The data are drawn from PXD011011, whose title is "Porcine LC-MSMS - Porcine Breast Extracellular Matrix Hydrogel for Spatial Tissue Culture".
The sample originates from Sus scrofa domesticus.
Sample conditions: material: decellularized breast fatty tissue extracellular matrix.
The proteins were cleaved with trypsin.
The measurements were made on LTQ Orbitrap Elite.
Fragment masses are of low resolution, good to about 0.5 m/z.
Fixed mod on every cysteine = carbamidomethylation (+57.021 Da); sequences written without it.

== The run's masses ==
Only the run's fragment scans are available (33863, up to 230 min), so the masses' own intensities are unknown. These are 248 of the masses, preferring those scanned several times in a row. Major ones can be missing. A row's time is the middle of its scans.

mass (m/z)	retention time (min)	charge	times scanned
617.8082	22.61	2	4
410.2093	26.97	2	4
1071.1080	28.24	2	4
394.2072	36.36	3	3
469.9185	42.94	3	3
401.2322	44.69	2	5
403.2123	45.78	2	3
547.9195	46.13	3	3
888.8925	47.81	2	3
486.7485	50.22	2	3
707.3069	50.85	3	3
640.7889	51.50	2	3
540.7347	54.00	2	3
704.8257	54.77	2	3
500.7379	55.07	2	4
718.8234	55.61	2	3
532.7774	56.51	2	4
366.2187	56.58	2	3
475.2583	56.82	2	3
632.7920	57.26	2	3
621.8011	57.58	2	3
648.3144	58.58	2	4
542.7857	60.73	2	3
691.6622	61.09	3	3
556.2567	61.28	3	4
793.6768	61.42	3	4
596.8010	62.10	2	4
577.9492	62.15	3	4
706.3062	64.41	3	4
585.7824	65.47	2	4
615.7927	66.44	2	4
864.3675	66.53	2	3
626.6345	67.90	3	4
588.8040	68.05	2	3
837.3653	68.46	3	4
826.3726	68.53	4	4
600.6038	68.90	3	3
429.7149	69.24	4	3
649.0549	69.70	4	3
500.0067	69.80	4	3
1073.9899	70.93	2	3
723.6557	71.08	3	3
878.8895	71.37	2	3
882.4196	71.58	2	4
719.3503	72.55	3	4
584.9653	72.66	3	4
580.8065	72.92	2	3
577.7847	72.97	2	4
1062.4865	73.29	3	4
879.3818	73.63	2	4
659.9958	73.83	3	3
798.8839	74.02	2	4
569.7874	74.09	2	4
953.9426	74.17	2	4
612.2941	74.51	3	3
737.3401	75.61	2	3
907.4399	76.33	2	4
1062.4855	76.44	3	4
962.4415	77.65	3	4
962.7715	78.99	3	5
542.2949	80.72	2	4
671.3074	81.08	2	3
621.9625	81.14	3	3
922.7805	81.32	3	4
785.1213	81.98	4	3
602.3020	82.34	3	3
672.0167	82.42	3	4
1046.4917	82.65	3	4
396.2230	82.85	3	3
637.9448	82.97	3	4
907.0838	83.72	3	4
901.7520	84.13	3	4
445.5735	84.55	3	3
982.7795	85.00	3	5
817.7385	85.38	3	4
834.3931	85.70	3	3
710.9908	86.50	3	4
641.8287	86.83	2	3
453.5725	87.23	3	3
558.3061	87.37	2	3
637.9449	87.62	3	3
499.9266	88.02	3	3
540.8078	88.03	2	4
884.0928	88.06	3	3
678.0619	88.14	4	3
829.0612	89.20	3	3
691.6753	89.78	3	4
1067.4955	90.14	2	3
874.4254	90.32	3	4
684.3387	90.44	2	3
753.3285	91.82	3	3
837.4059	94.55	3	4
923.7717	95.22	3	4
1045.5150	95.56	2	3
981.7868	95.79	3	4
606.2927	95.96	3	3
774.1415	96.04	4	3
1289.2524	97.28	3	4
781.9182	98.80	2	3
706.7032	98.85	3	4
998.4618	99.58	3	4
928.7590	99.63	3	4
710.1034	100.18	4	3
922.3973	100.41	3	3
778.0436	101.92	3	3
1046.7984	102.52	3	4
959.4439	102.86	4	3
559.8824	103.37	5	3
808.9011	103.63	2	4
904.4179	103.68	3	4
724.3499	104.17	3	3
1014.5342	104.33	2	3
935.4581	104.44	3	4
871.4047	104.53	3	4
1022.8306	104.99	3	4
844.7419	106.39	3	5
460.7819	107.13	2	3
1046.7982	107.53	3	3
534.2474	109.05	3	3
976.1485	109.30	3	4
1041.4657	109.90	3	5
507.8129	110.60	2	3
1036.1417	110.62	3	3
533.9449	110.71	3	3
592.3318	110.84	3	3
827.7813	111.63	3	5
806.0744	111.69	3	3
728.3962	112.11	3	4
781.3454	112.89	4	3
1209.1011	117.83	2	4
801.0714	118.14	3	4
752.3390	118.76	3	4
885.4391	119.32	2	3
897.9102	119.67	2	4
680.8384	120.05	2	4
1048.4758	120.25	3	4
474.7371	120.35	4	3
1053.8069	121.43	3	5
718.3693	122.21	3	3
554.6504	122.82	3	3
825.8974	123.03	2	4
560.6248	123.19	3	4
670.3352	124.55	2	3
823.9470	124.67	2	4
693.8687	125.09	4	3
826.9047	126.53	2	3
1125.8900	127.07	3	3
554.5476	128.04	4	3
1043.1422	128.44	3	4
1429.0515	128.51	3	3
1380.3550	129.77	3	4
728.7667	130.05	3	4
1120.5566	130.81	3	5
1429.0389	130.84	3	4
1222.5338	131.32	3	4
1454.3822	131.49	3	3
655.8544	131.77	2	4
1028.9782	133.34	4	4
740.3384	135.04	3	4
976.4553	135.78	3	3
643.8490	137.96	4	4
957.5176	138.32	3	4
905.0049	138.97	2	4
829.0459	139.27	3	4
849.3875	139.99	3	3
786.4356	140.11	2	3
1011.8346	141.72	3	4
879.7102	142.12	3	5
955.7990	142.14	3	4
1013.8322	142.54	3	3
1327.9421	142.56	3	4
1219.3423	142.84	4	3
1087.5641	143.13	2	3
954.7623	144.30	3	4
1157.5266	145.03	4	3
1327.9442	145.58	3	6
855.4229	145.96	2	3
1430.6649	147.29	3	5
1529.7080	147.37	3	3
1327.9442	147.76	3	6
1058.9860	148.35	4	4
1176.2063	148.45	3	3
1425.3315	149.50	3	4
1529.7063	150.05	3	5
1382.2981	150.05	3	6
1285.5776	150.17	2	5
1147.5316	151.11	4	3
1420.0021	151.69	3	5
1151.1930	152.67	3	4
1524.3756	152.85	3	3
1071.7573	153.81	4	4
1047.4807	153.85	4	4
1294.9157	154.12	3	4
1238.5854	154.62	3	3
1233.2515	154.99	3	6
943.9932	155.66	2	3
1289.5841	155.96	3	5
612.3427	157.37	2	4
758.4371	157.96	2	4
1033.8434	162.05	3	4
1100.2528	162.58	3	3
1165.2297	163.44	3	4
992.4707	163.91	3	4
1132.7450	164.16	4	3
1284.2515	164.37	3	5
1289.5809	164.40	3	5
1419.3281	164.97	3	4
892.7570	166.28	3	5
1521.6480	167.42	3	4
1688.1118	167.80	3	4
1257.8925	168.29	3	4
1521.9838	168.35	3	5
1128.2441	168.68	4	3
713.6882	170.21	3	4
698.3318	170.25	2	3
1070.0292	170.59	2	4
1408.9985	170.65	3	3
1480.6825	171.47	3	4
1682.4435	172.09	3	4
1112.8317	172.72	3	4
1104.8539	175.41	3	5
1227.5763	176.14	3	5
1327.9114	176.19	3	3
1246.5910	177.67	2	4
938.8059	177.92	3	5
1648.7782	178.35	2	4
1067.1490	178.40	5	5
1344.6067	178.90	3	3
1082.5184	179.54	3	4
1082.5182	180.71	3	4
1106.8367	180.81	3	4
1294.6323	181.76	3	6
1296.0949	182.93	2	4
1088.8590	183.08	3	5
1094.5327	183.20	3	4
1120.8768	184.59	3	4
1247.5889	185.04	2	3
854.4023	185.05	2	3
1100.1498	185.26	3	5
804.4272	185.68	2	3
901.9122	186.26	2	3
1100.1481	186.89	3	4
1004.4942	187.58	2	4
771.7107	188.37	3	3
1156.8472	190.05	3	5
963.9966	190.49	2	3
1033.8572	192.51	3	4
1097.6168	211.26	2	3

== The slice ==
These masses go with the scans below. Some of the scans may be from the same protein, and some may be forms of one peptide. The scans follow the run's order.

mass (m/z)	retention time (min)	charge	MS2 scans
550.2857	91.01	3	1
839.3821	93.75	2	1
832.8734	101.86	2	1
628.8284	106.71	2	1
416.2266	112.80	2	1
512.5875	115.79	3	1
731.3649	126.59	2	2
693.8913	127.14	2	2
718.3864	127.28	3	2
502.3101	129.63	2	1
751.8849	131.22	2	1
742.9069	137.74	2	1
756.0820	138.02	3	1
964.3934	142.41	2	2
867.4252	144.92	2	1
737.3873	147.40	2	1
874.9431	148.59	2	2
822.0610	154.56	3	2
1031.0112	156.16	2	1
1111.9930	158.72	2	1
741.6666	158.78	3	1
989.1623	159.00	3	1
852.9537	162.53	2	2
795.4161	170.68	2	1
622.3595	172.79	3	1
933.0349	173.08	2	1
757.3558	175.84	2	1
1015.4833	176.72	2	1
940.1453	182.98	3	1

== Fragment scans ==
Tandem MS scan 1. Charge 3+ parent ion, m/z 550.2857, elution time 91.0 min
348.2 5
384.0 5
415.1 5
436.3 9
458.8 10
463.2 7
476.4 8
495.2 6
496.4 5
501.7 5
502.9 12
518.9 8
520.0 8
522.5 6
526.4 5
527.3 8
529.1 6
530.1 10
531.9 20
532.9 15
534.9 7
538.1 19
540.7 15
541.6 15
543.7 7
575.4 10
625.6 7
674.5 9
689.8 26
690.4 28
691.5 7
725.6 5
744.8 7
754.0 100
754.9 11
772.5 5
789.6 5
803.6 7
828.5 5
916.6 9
Peptide: AAGAGATHSPPADLVWK, probability 99%
Fragment annotation: 463.2 (y8^2) | 495.2 (b12^2) | 502.9 (y15^3) | 575.4 (y10^2) | 689.8 (y13^2) | 725.6 (y14^2) | 754.0 (y15^2) | 789.6 (y16^2) | 828.5 (y7)

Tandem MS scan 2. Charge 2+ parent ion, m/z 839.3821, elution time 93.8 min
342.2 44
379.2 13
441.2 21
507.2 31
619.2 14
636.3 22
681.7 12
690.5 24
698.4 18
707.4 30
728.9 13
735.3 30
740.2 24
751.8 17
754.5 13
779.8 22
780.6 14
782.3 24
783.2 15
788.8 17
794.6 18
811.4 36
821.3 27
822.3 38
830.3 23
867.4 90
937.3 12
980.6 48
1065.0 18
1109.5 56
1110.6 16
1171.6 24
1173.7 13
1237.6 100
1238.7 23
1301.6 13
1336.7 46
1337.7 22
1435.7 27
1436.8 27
Peptide: NQVVQEICAEEACK, probability 99%
Fragment annotation: 342.2 (b3) | 441.2 (b4) | 507.2 (y4) | 619.2 (y5-NH3 or y10^2) | 636.3 (y5) | 698.4 (b6) | 707.4 (y6) | 782.3 (y13^2) | 811.4 (b7) | 830.3 (precursor-H2O^2) | 867.4 (y7) | 980.6 (y8) | 1109.5 (y9) | 1110.6 (y9+i) | 1171.6 (b10) | 1237.6 (y10) | 1238.7 (y10+i) | 1336.7 (y11) | 1337.7 (y11+i) | 1435.7 (y12) | 1436.8 (y12+i)

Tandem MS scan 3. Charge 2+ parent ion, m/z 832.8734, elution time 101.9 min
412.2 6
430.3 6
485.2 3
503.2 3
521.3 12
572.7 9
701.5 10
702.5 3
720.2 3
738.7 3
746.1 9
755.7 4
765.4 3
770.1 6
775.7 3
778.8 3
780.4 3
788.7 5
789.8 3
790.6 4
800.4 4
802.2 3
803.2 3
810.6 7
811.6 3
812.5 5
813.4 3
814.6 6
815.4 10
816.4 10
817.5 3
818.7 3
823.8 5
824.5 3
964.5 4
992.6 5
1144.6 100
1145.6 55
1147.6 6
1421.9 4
Peptide: SSSCVPCADPVNFPK, probability 99%
Fragment annotation: 503.2 (b5-H2O) | 521.3 (b5) | 572.7 (y10^2) | 701.5 (y6) | 746.1 (y13^2) | 816.4 (y7) | 817.5 (y7+i) | 964.5 (b9) | 1144.6 (y10) | 1145.6 (y10+i)

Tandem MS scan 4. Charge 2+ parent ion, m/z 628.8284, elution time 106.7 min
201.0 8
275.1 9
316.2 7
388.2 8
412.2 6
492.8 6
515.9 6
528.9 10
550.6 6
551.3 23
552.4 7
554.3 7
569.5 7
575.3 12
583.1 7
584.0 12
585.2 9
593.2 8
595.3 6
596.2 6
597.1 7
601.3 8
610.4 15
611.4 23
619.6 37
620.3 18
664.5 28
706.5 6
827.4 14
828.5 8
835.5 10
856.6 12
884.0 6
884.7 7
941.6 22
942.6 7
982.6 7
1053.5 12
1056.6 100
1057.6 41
Peptide: SLDGGYIYIAGK, probability 80%; alternatively SLDGGYLYIAGK, probability 20%
I/L variants: identical fragment masses.
Fragment annotation for the first candidate: 201.0 (b2) | 275.1 (y3) | 316.2 (b3) | 388.2 (y4) | 412.2 (b5-H2O) | 528.9 (y10^2) | 551.3 (y5) | 552.4 (y5+i) | 575.3 (b6-H2O) | 593.2 (b6) | 619.6 (precursor-H2O^2) | 664.5 (y6) | 706.5 (b7) | 827.4 (y7) | 828.5 (y7+i) | 941.6 (y9) | 942.6 (y9+i) | 982.6 (b9) | 1053.5 (b10) | 1056.6 (y10) | 1057.6 (y10+i)

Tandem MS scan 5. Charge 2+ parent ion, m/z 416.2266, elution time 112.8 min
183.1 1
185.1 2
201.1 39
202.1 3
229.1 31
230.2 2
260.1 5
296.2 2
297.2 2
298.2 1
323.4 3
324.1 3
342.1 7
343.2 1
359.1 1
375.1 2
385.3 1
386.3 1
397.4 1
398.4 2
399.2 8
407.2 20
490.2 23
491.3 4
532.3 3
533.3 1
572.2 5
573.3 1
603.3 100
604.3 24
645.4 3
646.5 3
Peptide: DLLDDLK, probability 99%
Fragment annotation: 201.1 (a2) | 229.1 (b2) | 260.1 (y2) | 324.1 (b3-H2O) | 342.1 (b3) | 407.2 (precursor-H2O^2) | 490.2 (y4) | 491.3 (y4+i) | 572.2 (b5) | 573.3 (b5+i) | 603.3 (y5) | 604.3 (y5+i)

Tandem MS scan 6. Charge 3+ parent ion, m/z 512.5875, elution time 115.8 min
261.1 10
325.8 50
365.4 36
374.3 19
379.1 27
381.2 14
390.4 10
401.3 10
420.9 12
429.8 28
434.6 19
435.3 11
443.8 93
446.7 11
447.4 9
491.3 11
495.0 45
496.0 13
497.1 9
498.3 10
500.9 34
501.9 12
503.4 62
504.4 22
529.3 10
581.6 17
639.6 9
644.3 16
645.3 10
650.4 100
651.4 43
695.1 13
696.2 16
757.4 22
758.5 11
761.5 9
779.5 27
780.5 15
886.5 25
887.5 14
Peptide: ADRWDLEFEINK, probability 99%
Fragment annotation: 261.1 (y2) | 325.8 (y5^2) | 374.3 (y3) | 390.4 (y6^2) | 443.8 (b7^2) | 446.7 (y7^2) | 503.4 (y4) | 529.3 (b4) | 644.3 (b5) | 650.4 (y5) | 651.4 (y5+i) | 757.4 (b6) | 758.5 (b6+i) | 761.5 (y6-H2O) | 779.5 (y6) | 780.5 (y6+i) | 886.5 (b7) | 887.5 (b7+i)

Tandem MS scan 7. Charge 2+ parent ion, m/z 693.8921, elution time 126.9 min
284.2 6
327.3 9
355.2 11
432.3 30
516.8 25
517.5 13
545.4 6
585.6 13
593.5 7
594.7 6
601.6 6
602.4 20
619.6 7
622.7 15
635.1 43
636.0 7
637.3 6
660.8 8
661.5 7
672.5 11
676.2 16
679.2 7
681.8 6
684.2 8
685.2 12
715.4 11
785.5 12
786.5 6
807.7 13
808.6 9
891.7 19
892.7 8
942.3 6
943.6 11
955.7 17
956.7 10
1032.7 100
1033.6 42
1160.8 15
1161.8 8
Peptide: VALRTMP[+15.9949]AVDVAK, probability 35%
Fragment annotation: 284.2 (b3) | 432.3 (y4) | 585.6 (b11^2) | 602.4 (y6) | 672.5 (b6) | 685.2 (precursor-H2O^2) | 715.4 (y7) | 785.5 (b7) | 786.5 (b7+i) | 955.7 (b9) | 956.7 (b9+i)

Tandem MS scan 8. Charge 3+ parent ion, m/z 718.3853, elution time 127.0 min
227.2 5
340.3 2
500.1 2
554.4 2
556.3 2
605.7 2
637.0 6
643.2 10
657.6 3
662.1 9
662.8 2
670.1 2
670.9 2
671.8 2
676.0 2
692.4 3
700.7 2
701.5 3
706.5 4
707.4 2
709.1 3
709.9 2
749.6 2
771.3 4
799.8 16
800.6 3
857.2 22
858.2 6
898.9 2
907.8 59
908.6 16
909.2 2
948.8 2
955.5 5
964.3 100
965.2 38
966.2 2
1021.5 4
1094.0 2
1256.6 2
Peptide: ILITDGEAQDVVKDPAEALR, probability 90%
Fragment annotation: 227.2 (b2) | 340.3 (b3) | 643.2 (y18^3) | 662.1 (y12-H2O^2) | 692.4 (b13^2) | 706.5 (y13^2) | 799.8 (y15^2) | 857.2 (y16^2) | 907.8 (y17^2) | 964.3 (y18^2)

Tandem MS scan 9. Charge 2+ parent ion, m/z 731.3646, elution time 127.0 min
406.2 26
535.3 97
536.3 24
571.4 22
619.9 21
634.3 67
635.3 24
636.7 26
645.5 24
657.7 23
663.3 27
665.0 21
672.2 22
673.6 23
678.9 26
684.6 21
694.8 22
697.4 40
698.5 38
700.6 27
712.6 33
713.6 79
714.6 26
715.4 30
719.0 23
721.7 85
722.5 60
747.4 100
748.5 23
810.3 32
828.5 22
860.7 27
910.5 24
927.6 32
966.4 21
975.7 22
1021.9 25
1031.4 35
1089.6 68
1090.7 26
Peptide: DGTVNDILVEVCK, probability 99%
Fragment annotation: 406.2 (y3) | 535.3 (y4) | 536.3 (y4+i) | 634.3 (y5) | 635.3 (y5+i) | 645.5 (y11^2) | 665.0 (y12-H2O^2) | 715.4 (b7) | 747.4 (y6) | 748.5 (y6+i) | 828.5 (b8) | 860.7 (y7) | 910.5 (b9-NH3) | 927.6 (b9) | 1089.6 (y9) | 1090.7 (y9+i)

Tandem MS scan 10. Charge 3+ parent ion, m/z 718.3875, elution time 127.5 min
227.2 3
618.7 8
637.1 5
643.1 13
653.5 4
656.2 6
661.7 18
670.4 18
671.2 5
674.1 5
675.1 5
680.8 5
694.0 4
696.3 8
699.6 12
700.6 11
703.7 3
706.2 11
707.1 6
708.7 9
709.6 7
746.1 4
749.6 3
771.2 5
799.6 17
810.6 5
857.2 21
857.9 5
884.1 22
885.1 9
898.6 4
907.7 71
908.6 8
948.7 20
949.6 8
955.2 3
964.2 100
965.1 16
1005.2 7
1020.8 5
The same precursor as scan 8. Recurring here: that scan's b2, y13^2, y15^2, y16^2, y17^2, y18^2 and y18^3.
Peptide: ILITDGEAQDVVKDPAEALR, probability 90%
Fragment annotation: 227.2 (b2) | 618.7 (b12-H2O^2) | 643.1 (y18^3) | 656.2 (y6) | 706.2 (y13^2) | 749.6 (b14^2) | 799.6 (y15^2) | 857.2 (y16^2) | 907.7 (y17^2) | 964.2 (y18^2) | 1020.8 (y19^2)

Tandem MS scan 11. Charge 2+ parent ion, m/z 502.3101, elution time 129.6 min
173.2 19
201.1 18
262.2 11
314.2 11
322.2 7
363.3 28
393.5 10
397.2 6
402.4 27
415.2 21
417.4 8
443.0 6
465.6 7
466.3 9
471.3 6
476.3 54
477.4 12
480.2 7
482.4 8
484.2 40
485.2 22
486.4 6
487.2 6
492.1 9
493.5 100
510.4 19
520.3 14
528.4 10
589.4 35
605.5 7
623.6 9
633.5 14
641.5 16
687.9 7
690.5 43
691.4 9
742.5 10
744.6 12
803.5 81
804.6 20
Peptide: SILTLLTSR, probability 99%
Fragment annotation: 173.2 (a2) | 201.1 (b2) | 262.2 (y2) | 314.2 (b3) | 363.3 (y3) | 393.5 (y7-H2O^2) | 397.2 (b4-H2O) | 402.4 (y7^2) | 415.2 (b4) | 476.3 (y4) | 477.4 (y4+i) | 493.5 (precursor-H2O^2) | 510.4 (b5-H2O) | 528.4 (b5) | 589.4 (y5) | 641.5 (b6) | 690.5 (y6) | 691.4 (y6+i) | 742.5 (b7) | 803.5 (y7) | 804.6 (y7+i)

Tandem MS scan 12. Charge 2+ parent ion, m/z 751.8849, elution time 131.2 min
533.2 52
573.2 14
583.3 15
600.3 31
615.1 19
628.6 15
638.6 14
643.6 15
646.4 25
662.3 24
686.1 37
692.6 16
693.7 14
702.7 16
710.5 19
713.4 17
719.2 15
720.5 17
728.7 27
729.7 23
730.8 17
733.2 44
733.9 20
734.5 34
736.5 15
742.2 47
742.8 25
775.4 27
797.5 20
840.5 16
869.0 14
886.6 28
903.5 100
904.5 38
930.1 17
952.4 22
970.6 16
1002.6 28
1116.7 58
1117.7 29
Peptide: DGTINVQELGAVMR, probability 99%
Fragment annotation: 533.2 (y5) | 583.3 (b6-NH3) | 600.3 (b6) | 646.4 (y6) | 742.8 (precursor-H2O^2) | 775.4 (y7) | 903.5 (y8) | 904.5 (y8+i) | 970.6 (b9) | 1002.6 (y9) | 1116.7 (y10) | 1117.7 (y10+i)

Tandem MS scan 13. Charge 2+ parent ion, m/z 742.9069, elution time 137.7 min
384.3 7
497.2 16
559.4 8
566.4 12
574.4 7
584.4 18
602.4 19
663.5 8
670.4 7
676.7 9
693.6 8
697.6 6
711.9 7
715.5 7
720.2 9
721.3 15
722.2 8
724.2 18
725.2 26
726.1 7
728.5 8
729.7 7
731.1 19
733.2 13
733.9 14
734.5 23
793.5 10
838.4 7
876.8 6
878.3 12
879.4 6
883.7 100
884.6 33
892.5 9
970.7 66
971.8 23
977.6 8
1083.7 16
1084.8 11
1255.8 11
Peptide: GSEGALSPGGLASLLR, probability 90%
Fragment annotation: 384.3 (b5-H2O) | 497.2 (b6-H2O) | 559.4 (y5) | 574.4 (a7) | 584.4 (b7-H2O) | 602.4 (b7) | 728.5 (a9) | 733.9 (precursor-H2O^2) | 883.7 (y9) | 884.6 (y9+i) | 970.7 (y10) | 971.8 (y10+i) | 1083.7 (y11) | 1084.8 (y11+i)

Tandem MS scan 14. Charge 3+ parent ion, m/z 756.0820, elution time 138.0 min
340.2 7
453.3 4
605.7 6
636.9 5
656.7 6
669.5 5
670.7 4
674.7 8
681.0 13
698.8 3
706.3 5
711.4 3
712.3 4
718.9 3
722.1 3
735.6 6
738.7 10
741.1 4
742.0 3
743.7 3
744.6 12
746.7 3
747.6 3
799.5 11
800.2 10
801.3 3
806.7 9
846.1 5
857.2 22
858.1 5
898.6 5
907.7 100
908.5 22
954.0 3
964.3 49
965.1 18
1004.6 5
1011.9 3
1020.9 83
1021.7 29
Compared with scan 10, this peptide measures about 113.08 Da heavier. The peaks in common include that scan's y6, y15^2, y16^2, y17^2, y18^2 and y19^2. Moved by the same mass, divided by the ion's charge: that scan's b2 to 340.2 (b3 here), y18^3 to 681.0 (y19^3 here).
Peptide: LILITDGEAQDVVKDPAEALR, probability 90%
Fragment annotation: 340.2 (b3) | 453.3 (b4) | 656.7 (y6) | 669.5 (b6) | 681.0 (y19^3) | 799.5 (y15^2) | 857.2 (y16^2) | 907.7 (y17^2) | 964.3 (y18^2) | 1020.9 (y19^2)

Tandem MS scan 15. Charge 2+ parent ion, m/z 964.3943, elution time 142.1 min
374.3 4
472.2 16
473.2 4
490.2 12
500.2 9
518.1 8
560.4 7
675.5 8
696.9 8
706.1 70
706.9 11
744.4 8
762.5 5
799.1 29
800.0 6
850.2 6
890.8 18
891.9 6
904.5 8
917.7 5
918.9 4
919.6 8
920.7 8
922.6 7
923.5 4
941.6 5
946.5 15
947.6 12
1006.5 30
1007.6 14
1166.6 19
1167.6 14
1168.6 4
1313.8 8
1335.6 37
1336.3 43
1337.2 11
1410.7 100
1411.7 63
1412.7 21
Peptide: ESDWPFCSDEDWNIK, probability 99%
Fragment annotation: 374.3 (y3) | 490.2 (a4) | 500.2 (b4-H2O) | 518.1 (b4) | 560.4 (y4) | 675.5 (y5) | 696.9 (y11-H2O^2) | 706.1 (y11^2) | 744.4 (b6-H2O) | 762.5 (b6) | 799.1 (y12^2) | 904.5 (b7-H2O) | 919.6 (y7) | 922.6 (b7) | 923.5 (b7+i) | 1006.5 (y8) | 1007.6 (y8+i) | 1166.6 (y9) | 1167.6 (y9+i) | 1313.8 (y10) | 1410.7 (y11) | 1411.7 (y11+i)

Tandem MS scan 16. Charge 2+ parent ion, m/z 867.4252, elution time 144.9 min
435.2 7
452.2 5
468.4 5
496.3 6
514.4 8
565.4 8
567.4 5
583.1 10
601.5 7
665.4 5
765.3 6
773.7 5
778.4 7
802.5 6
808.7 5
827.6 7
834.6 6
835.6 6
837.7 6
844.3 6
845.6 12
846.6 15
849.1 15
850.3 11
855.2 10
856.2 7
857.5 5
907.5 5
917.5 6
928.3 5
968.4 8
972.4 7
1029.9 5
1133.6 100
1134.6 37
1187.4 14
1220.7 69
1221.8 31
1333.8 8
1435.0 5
Peptide: LGETLSPEELDMMIR, probability 99%
Fragment annotation: 496.3 (b5-H2O) | 514.4 (b5) | 567.4 (y9^2) | 601.5 (b6) | 665.4 (y5) | 778.4 (y6) | 827.6 (b8) | 907.5 (y7) | 1133.6 (y9) | 1134.6 (y9+i) | 1220.7 (y10) | 1221.8 (y10+i) | 1333.8 (y11) | 1435.0 (y12)

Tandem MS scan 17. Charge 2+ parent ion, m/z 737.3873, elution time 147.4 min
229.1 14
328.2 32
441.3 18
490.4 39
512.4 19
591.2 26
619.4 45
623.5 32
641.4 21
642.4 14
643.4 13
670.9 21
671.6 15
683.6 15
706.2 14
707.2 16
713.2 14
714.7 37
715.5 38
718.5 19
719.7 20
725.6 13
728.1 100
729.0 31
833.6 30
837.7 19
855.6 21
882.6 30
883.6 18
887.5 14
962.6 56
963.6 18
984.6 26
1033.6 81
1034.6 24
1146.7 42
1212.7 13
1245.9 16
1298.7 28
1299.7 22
Peptide: DIVIAETLEDLDK, probability 99%
Fragment annotation: 229.1 (b2) | 328.2 (b3) | 441.3 (b4) | 490.4 (y4) | 512.4 (b5) | 619.4 (y5) | 623.5 (y11^2 or b6-H2O) | 641.4 (b6) | 728.1 (precursor-H2O^2) | 833.6 (y7) | 855.6 (b8) | 962.6 (y8) | 963.6 (y8+i) | 984.6 (b9) | 1033.6 (y9) | 1034.6 (y9+i) | 1146.7 (y10) | 1212.7 (b11) | 1245.9 (y11)

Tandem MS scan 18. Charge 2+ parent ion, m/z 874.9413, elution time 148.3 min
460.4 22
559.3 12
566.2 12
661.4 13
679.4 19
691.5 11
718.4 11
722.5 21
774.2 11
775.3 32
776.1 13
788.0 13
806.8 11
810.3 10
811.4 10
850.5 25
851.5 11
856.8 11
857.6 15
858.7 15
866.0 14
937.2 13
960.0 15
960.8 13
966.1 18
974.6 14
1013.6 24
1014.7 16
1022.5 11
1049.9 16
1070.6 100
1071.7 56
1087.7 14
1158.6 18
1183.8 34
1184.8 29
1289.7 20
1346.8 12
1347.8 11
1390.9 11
Peptide: DSSLYLGYQYVTALR, probability 90%
Fragment annotation: 460.4 (y4) | 559.3 (y5) | 566.2 (b5) | 661.4 (b6-H2O) | 679.4 (b6) | 718.4 (b7-H2O) | 722.5 (y6) | 774.2 (y13^2) | 850.5 (y7) | 851.5 (y7+i) | 866.0 (precursor-H2O^2) | 1013.6 (y8) | 1014.7 (y8+i) | 1070.6 (y9) | 1071.7 (y9+i) | 1183.8 (y10) | 1184.8 (y10+i) | 1289.7 (b11) | 1346.8 (y11) | 1347.8 (y11+i)

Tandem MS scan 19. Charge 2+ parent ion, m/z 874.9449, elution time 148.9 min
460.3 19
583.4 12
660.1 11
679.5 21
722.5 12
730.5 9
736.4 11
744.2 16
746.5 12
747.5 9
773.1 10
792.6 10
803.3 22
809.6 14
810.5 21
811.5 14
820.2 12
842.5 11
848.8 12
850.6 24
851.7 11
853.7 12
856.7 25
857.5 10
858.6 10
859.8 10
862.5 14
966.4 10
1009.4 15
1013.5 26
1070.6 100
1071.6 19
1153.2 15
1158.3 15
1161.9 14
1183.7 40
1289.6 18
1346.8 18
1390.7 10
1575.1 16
Same precursor as scan 18. The peaks in common include scan 18's b11, y4, y6, y7, y8, y9, y10 and y11.
Peptide: DSSLYLGYQYVTALR, probability 99%
Fragment annotation: 460.3 (y4) | 583.4 (y10-H2O^2) | 679.5 (b6) | 722.5 (y6) | 730.5 (y12^2) | 736.4 (b7) | 850.6 (y7) | 851.7 (y7+i) | 1013.5 (y8) | 1070.6 (y9) | 1071.6 (y9+i) | 1183.7 (y10) | 1289.6 (b11) | 1346.8 (y11) | 1390.7 (b12)

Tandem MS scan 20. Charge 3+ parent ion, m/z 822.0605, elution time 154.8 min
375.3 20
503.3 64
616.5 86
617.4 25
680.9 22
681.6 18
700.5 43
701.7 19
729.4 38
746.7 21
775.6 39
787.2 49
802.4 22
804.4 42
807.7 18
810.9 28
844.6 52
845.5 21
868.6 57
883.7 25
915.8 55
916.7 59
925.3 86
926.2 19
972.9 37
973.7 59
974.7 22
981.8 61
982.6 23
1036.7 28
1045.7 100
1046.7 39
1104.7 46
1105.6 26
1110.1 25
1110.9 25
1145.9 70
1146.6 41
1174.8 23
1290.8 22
Peptide: KLETDISQMQGEMEDILQEAR, probability 99%
Fragment annotation: 375.3 (y3) | 503.3 (y4) | 616.5 (y5) | 680.9 (b12^2) | 700.5 (b6) | 701.7 (b6+i) | 729.4 (y6) | 746.7 (b13^2) | 775.6 (y13^2) | 810.9 (b14^2) | 844.6 (y7) | 845.5 (y7+i) | 868.6 (b15^2) | 915.8 (b8) | 925.3 (b16^2) | 973.7 (y8) | 974.7 (y8+i) | 981.8 (b17^2) | 1036.7 (b18-H2O^2) | 1045.7 (b18^2) | 1104.7 (y9) | 1105.6 (y9+i) | 1110.1 (b19^2) | 1145.9 (b20^2) | 1174.8 (b10) | 1290.8 (y11)

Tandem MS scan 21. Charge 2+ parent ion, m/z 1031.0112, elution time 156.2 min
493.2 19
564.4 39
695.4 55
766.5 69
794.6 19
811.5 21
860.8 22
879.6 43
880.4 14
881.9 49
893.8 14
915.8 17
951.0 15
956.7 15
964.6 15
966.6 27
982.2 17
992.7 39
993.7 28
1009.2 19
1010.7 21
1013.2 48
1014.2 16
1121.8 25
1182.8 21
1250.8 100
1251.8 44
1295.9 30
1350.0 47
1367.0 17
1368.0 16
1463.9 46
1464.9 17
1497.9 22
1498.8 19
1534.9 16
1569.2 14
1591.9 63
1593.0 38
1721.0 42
Peptide: AVGIEGANVEELLAMAGSSDK, probability 99%
Fragment annotation: 493.2 (y5) | 564.4 (y6) | 695.4 (y7) | 766.5 (y8) | 794.6 (b9-NH3) | 811.5 (b9) | 879.6 (y9) | 992.7 (y10) | 993.7 (y10+i) | 1121.8 (y11) | 1182.8 (b12) | 1250.8 (y12) | 1251.8 (y12+i) | 1295.9 (b13) | 1350.0 (y13) | 1367.0 (b14) | 1368.0 (b14+i) | 1463.9 (y14) | 1464.9 (y14+i) | 1497.9 (b15) | 1498.8 (b15+i) | 1534.9 (y15) | 1591.9 (y16) | 1593.0 (y16+i) | 1721.0 (y17)

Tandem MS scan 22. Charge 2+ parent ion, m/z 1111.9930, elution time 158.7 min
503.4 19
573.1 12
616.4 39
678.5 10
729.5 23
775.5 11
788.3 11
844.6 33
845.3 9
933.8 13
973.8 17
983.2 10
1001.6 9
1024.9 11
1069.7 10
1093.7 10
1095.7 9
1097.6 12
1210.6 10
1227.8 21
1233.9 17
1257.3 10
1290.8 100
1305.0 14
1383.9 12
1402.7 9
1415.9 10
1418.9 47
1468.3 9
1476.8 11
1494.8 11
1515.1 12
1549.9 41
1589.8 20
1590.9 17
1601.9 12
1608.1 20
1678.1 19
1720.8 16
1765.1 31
Compared with scan 20, this peptide measures about 241.19 Da lighter. Shared peaks include that scan's y4, y5, y6, y7, y8, y11 and y13^2. Moved by the same mass: that scan's b10 to 933.8 (b8 here).
Peptide: ETDISQMQGEMEDILQEAR, probability 99%
Fragment annotation: 503.4 (y4) | 616.4 (y5) | 729.5 (y6) | 775.5 (y13^2) | 788.3 (b7-NH3) | 844.6 (y7) | 933.8 (b8) | 973.8 (y8) | 1233.9 (y10) | 1290.8 (y11) | 1418.9 (y12) | 1476.8 (b13-H2O) | 1494.8 (b13) | 1549.9 (y13) | 1589.8 (b14-H2O) | 1608.1 (b14) | 1678.1 (y14) | 1720.8 (b15) | 1765.1 (y15)

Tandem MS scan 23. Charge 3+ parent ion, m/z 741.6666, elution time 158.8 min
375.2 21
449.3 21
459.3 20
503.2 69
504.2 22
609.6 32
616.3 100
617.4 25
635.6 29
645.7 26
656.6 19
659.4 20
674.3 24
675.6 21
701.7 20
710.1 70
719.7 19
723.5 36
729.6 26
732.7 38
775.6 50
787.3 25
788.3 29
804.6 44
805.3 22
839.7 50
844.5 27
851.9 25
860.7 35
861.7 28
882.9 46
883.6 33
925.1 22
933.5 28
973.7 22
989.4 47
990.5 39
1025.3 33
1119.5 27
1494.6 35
The same neutral mass as scan 22, in a different charge state and at about the same time. Shared peaks include scan 22's b8, b13, y4, y5, y6, y7, y8 and y13^2.
Peptide: ETDISQMQGEMEDILQEAR, probability 99%
Fragment annotation: 375.2 (y3) | 459.3 (b4) | 503.2 (y4) | 504.2 (y4+i) | 616.3 (y5) | 645.7 (y11^2) | 674.3 (b6) | 710.1 (y12^2) | 729.6 (y6) | 775.6 (y13^2) | 787.3 (b7-H2O) | 788.3 (b7-NH3) | 804.6 (b14^2) | 839.7 (y14^2) | 844.5 (y7) | 851.9 (b15-H2O^2) | 860.7 (b15^2) | 882.9 (y15^2) | 925.1 (b16^2) | 933.5 (b8) | 973.7 (y8) | 989.4 (b17^2) | 1025.3 (b18^2) | 1119.5 (b10) | 1494.6 (b13)

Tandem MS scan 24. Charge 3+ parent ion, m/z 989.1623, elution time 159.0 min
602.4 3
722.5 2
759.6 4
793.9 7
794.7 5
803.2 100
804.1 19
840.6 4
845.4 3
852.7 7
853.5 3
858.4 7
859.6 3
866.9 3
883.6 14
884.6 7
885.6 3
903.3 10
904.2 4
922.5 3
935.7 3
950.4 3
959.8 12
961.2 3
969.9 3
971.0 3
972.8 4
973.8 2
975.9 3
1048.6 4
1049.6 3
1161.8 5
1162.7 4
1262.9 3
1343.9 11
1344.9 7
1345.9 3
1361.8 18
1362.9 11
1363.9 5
Peptide: AIDDTGTFQVITVPSGTDYTPALEGLQR, probability 90%
Fragment annotation: 602.4 (y5) | 803.2 (y15^2) | 883.6 (y8) | 884.6 (y8+i) | 903.3 (y17^2) | 959.8 (y18^2) | 1048.6 (b10) | 1049.6 (b10+i) | 1161.8 (b11) | 1162.7 (b11+i) | 1343.9 (b13-H2O) | 1361.8 (b13) | 1362.9 (b13+i)

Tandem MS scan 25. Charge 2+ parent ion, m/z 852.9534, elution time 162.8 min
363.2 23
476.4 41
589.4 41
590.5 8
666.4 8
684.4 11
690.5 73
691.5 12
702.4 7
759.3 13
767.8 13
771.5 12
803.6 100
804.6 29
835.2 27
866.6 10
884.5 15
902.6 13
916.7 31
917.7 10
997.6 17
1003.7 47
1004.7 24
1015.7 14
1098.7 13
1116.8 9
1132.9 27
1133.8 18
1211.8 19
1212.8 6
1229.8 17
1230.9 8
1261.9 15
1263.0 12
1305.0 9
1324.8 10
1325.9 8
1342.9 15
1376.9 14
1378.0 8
Against scan 11, this peptide measures about 701.29 Da heavier. Shared peaks include that scan's y3, y4, y5, y6 and y7. Shifted by that mass: scan 11's b2 to 902.6 (b9 here), b3 to 1015.7 (b10 here), b4 to 1116.8 (b11 here), b5 to 1229.8 (b12 here), b6 to 1342.9 (b13 here).
Peptide: GLGTDEESILTLLTSR, probability 99%
Fragment annotation: 363.2 (y3) | 476.4 (y4) | 589.4 (y5) | 590.5 (y5+i) | 684.4 (b7-H2O) | 690.5 (y6) | 691.5 (y6+i) | 702.4 (b7) | 759.3 (y14-H2O^2) | 771.5 (b8-H2O) | 803.6 (y7) | 804.6 (y7+i) | 884.5 (b9-H2O) | 902.6 (b9) | 916.7 (y8) | 917.7 (y8+i) | 997.6 (b10-H2O) | 1003.7 (y9) | 1004.7 (y9+i) | 1015.7 (b10) | 1098.7 (b11-H2O) | 1116.8 (b11) | 1132.9 (y10) | 1133.8 (y10+i) | 1211.8 (b12-H2O) | 1229.8 (b12) | 1230.9 (b12+i) | 1261.9 (y11) | 1263.0 (y11+i) | 1324.8 (b13-H2O) | 1325.9 (b13-H2O+i) | 1342.9 (b13) | 1376.9 (y12) | 1378.0 (y12+i)

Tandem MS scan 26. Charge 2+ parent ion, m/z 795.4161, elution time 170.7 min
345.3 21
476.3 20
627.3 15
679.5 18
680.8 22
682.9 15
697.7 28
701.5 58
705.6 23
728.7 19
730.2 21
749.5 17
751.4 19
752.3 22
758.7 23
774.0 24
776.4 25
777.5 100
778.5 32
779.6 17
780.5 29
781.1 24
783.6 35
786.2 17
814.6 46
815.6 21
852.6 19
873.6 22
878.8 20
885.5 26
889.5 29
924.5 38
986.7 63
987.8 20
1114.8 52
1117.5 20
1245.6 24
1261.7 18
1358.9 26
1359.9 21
Peptide: N[+0.9840]VNFQTAINEILGR, probability 60%; alternatively NVN[+0.9840]FQTAINEILGR, probability 35%
The peaks do not settle the modification site.
Fragment annotation for the first candidate: 345.3 (y3) | 476.3 (b4) | 679.5 (y12-H2O^2) | 701.5 (y6) | 776.4 (b7) | 814.6 (y7) | 815.6 (y7+i) | 885.5 (y8) | 889.5 (b8) | 986.7 (y9) | 987.8 (y9+i) | 1114.8 (y10) | 1245.6 (b11) | 1261.7 (y11) | 1358.9 (b12 or y12-NH3)

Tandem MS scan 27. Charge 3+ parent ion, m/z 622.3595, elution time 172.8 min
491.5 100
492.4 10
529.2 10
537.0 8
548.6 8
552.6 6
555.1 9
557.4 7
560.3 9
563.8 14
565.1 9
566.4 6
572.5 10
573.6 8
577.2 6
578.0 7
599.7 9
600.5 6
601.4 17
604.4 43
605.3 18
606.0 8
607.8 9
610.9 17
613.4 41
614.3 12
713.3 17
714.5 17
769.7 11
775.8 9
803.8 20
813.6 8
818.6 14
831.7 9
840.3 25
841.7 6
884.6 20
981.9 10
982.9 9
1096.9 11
Peptide: EVVLDNVDPAVLDLIIK, probability 99%
Fragment annotation: 491.5 (y9^2 or b9^2) | 601.4 (y5) | 713.3 (y13^2) | 714.5 (y6) | 769.7 (y14^2 or b7) | 803.8 (b15^2) | 813.6 (y7) | 884.6 (b8 or y8) | 981.9 (y9) | 1096.9 (y10)

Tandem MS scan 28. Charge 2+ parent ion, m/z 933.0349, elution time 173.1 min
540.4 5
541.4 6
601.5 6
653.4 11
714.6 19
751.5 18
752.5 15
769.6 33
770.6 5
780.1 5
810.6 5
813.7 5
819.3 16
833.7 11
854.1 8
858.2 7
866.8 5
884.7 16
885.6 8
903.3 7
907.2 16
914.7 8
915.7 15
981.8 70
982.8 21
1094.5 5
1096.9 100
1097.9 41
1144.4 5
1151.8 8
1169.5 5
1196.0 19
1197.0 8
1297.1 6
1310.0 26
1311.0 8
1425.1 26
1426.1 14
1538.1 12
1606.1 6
Same neutral mass as scan 27, in a different charge state and at about the same time. Shared peaks include scan 27's y5, y6, y7, y9 and y10.
Peptide: EVVLDNVDPAVLDLIIK, probability 99%
Fragment annotation: 601.5 (y5) | 653.4 (b6-NH3) | 714.6 (y6) | 751.5 (b7-H2O) | 769.6 (b7) | 770.6 (b7+i) | 813.7 (y7) | 819.3 (y15^2) | 866.8 (y8-H2O) | 884.7 (b8) | 885.6 (b8+i) | 981.8 (y9) | 982.8 (y9+i) | 1096.9 (y10) | 1097.9 (y10+i) | 1151.8 (b11) | 1196.0 (y11) | 1197.0 (y11+i) | 1310.0 (y12) | 1311.0 (y12+i) | 1425.1 (y13) | 1426.1 (y13+i) | 1538.1 (y14) | 1606.1 (b15)

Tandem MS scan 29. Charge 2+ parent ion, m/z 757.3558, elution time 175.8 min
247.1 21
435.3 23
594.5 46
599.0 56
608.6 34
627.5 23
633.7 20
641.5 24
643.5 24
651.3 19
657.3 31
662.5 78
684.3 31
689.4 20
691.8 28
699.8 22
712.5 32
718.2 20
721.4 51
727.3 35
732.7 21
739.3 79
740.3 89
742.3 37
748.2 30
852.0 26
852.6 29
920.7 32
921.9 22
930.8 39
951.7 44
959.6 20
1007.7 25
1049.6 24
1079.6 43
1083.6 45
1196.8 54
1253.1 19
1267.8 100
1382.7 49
Peptide: DGYVQVEEYIADL, probability 99%
Fragment annotation: 247.1 (y2) | 435.3 (b4) | 594.5 (y5) | 662.5 (b6) | 852.6 (y7) | 920.7 (b8) | 921.9 (b8+i) | 951.7 (y8) | 1079.6 (y9) | 1083.6 (b9) | 1196.8 (b10) | 1267.8 (b11) | 1382.7 (b12)

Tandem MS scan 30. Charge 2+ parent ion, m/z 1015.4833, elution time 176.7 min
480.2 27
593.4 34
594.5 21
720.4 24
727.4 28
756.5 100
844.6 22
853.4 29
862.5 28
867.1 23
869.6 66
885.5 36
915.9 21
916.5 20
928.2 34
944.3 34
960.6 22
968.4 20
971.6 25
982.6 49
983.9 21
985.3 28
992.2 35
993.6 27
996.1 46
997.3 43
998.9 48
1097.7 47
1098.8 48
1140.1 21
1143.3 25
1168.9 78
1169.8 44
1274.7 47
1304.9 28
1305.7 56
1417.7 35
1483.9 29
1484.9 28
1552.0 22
Peptide: DGATDSSDLADLLYIEFGK, probability 90%
Fragment annotation: 480.2 (y4) | 593.4 (y5) | 756.5 (y6) | 844.6 (b9-H2O) | 862.5 (b9) | 869.6 (y7) | 982.6 (y8) | 1097.7 (y9) | 1168.9 (y10) | 1169.8 (y10+i) | 1274.7 (b13) | 1483.9 (y13) | 1484.9 (y13+i)

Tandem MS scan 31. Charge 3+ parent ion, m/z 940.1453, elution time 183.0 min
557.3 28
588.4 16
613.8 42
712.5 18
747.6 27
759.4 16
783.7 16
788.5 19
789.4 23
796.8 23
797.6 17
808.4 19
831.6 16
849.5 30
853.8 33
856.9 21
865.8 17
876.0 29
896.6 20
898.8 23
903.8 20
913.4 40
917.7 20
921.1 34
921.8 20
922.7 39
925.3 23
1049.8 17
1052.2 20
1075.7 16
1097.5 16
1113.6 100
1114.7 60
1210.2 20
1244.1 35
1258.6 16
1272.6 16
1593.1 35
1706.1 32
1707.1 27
Peptide: EVYVPSSIFQDDLVIPDIAEPGTWK, probability 60%
Fragment annotation: 588.4 (y5 or b5) | 747.6 (b13^2) | 788.5 (y7) | 853.8 (b15^2) | 1113.6 (y10) | 1114.7 (y10+i) | 1244.1 (b23^2) | 1593.1 (b14) | 1706.1 (b15) | 1707.1 (b15+i)

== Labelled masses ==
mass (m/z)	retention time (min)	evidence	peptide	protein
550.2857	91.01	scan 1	AAGAGATHSPPADLVWK	LMNA
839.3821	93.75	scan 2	NQVVQEICAEEACK	COL6A6
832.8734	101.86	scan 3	SSSCVPCADPVNFPK	TF
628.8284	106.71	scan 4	SLDGGYIYIAGK (I or L uncertain)	TF
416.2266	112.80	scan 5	DLLDDLK	Annexin (A0A8D0ZKN2)
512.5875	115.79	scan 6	ADRWDLEFEINK	COL6A6
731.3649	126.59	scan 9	DGTVNDILVEVCK	COL6A6
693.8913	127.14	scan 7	VALRTMP[+15.9949]AVDVAK (only a guess)	Protease 1 (P15636) of Achromobacter lyticus, a contaminant, if the peptide is right
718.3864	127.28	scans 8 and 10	ILITDGEAQDVVKDPAEALR	COL6A6
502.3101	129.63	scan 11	SILTLLTSR	Annexin (A0A8D0ZKN2)
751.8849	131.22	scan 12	DGTINVQELGAVMR	CALML5
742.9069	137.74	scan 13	GSEGALSPGGLASLLR	C4a anaphylatoxin (A0A8D1JAI8)
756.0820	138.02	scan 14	LILITDGEAQDVVKDPAEALR	COL6A6
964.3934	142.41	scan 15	ESDWPFCSDEDWNIK	Fibrinogen alpha chain (A0A8D1JIP8)
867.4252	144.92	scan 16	LGETLSPEELDMMIR	CALML5
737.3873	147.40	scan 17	DIVIAETLEDLDK	RCN3
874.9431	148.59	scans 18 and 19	DSSLYLGYQYVTALR	TF
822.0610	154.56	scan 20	KLETDISQMQGEMEDILQEAR	MYH2
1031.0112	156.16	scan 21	AVGIEGANVEELLAMAGSSDK	COL6A6
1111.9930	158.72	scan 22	ETDISQMQGEMEDILQEAR	MYH2
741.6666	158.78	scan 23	ETDISQMQGEMEDILQEAR	MYH2
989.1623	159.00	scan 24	AIDDTGTFQVITVPSGTDYTPALEGLQR	COL6A6
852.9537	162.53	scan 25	GLGTDEESILTLLTSR	Annexin (A0A8D0ZKN2)
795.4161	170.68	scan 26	N[+0.9840]VNFQTAINEILGR (site uncertain)	C4a anaphylatoxin (A0A8D1JAI8)
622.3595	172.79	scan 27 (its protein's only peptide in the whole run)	EVVLDNVDPAVLDLIIK	KLHL41 (rests on one peptide)
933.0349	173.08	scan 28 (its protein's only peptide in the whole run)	EVVLDNVDPAVLDLIIK	KLHL41 (rests on one peptide)
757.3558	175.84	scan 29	DGYVQVEEYIADL	RCN3
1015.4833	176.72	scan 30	DGATDSSDLADLLYIEFGK	COL6A6
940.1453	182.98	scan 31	EVYVPSSIFQDDLVIPDIAEPGTWK (uncertain)	C4a anaphylatoxin (A0A8D1JAI8), if the peptide is right

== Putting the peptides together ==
- Scans 2, 6, 8, 9, 10, 14, 21, 24 and 30: 8 peptides of Collagen type VI alpha 6 chain (COL6A6, A0A4X1UYQ5). These scans cover residues 209-221, 479-490, 602-615, 724-744, 943-963, 1332-1350 and 1909-1936 of its 2268 residues.
- Scans 3, 4, 18 and 19: 3 peptides of Serotransferrin (TF, P09571). These scans cover residues 154-168, 314-328 and 394-405 of its 696 residues.
- Scans 5, 11 and 25: 3 peptides of Annexin (A0A8D0ZKN2). These scans cover residues 30-45 and 64-70 of its 321 residues.
- Scans 12 and 16: 2 peptides of Calmodulin like 5 (CALML5, A0A8D0UKA2). These scans cover residues 25-38 and 113-127 of its 149 residues.
- Scans 13 and 26: 2 peptides of C4a anaphylatoxin (A0A8D1JAI8). These scans cover residues 679-692 and 988-1003 of its 1791 residues. Scan 31 may belong here too.
- Scans 17 and 29: 2 peptides of Reticulocalbin-3 (RCN3, A0A8D1X3N0). These scans cover residues 209-221 and 224-236 of its 335 residues.
- Scans 20, 22 and 23: 2 peptides of Myosin-2 (MYH2, Q9TV63). These scans cover residues 1733-1753 of its 1939 residues.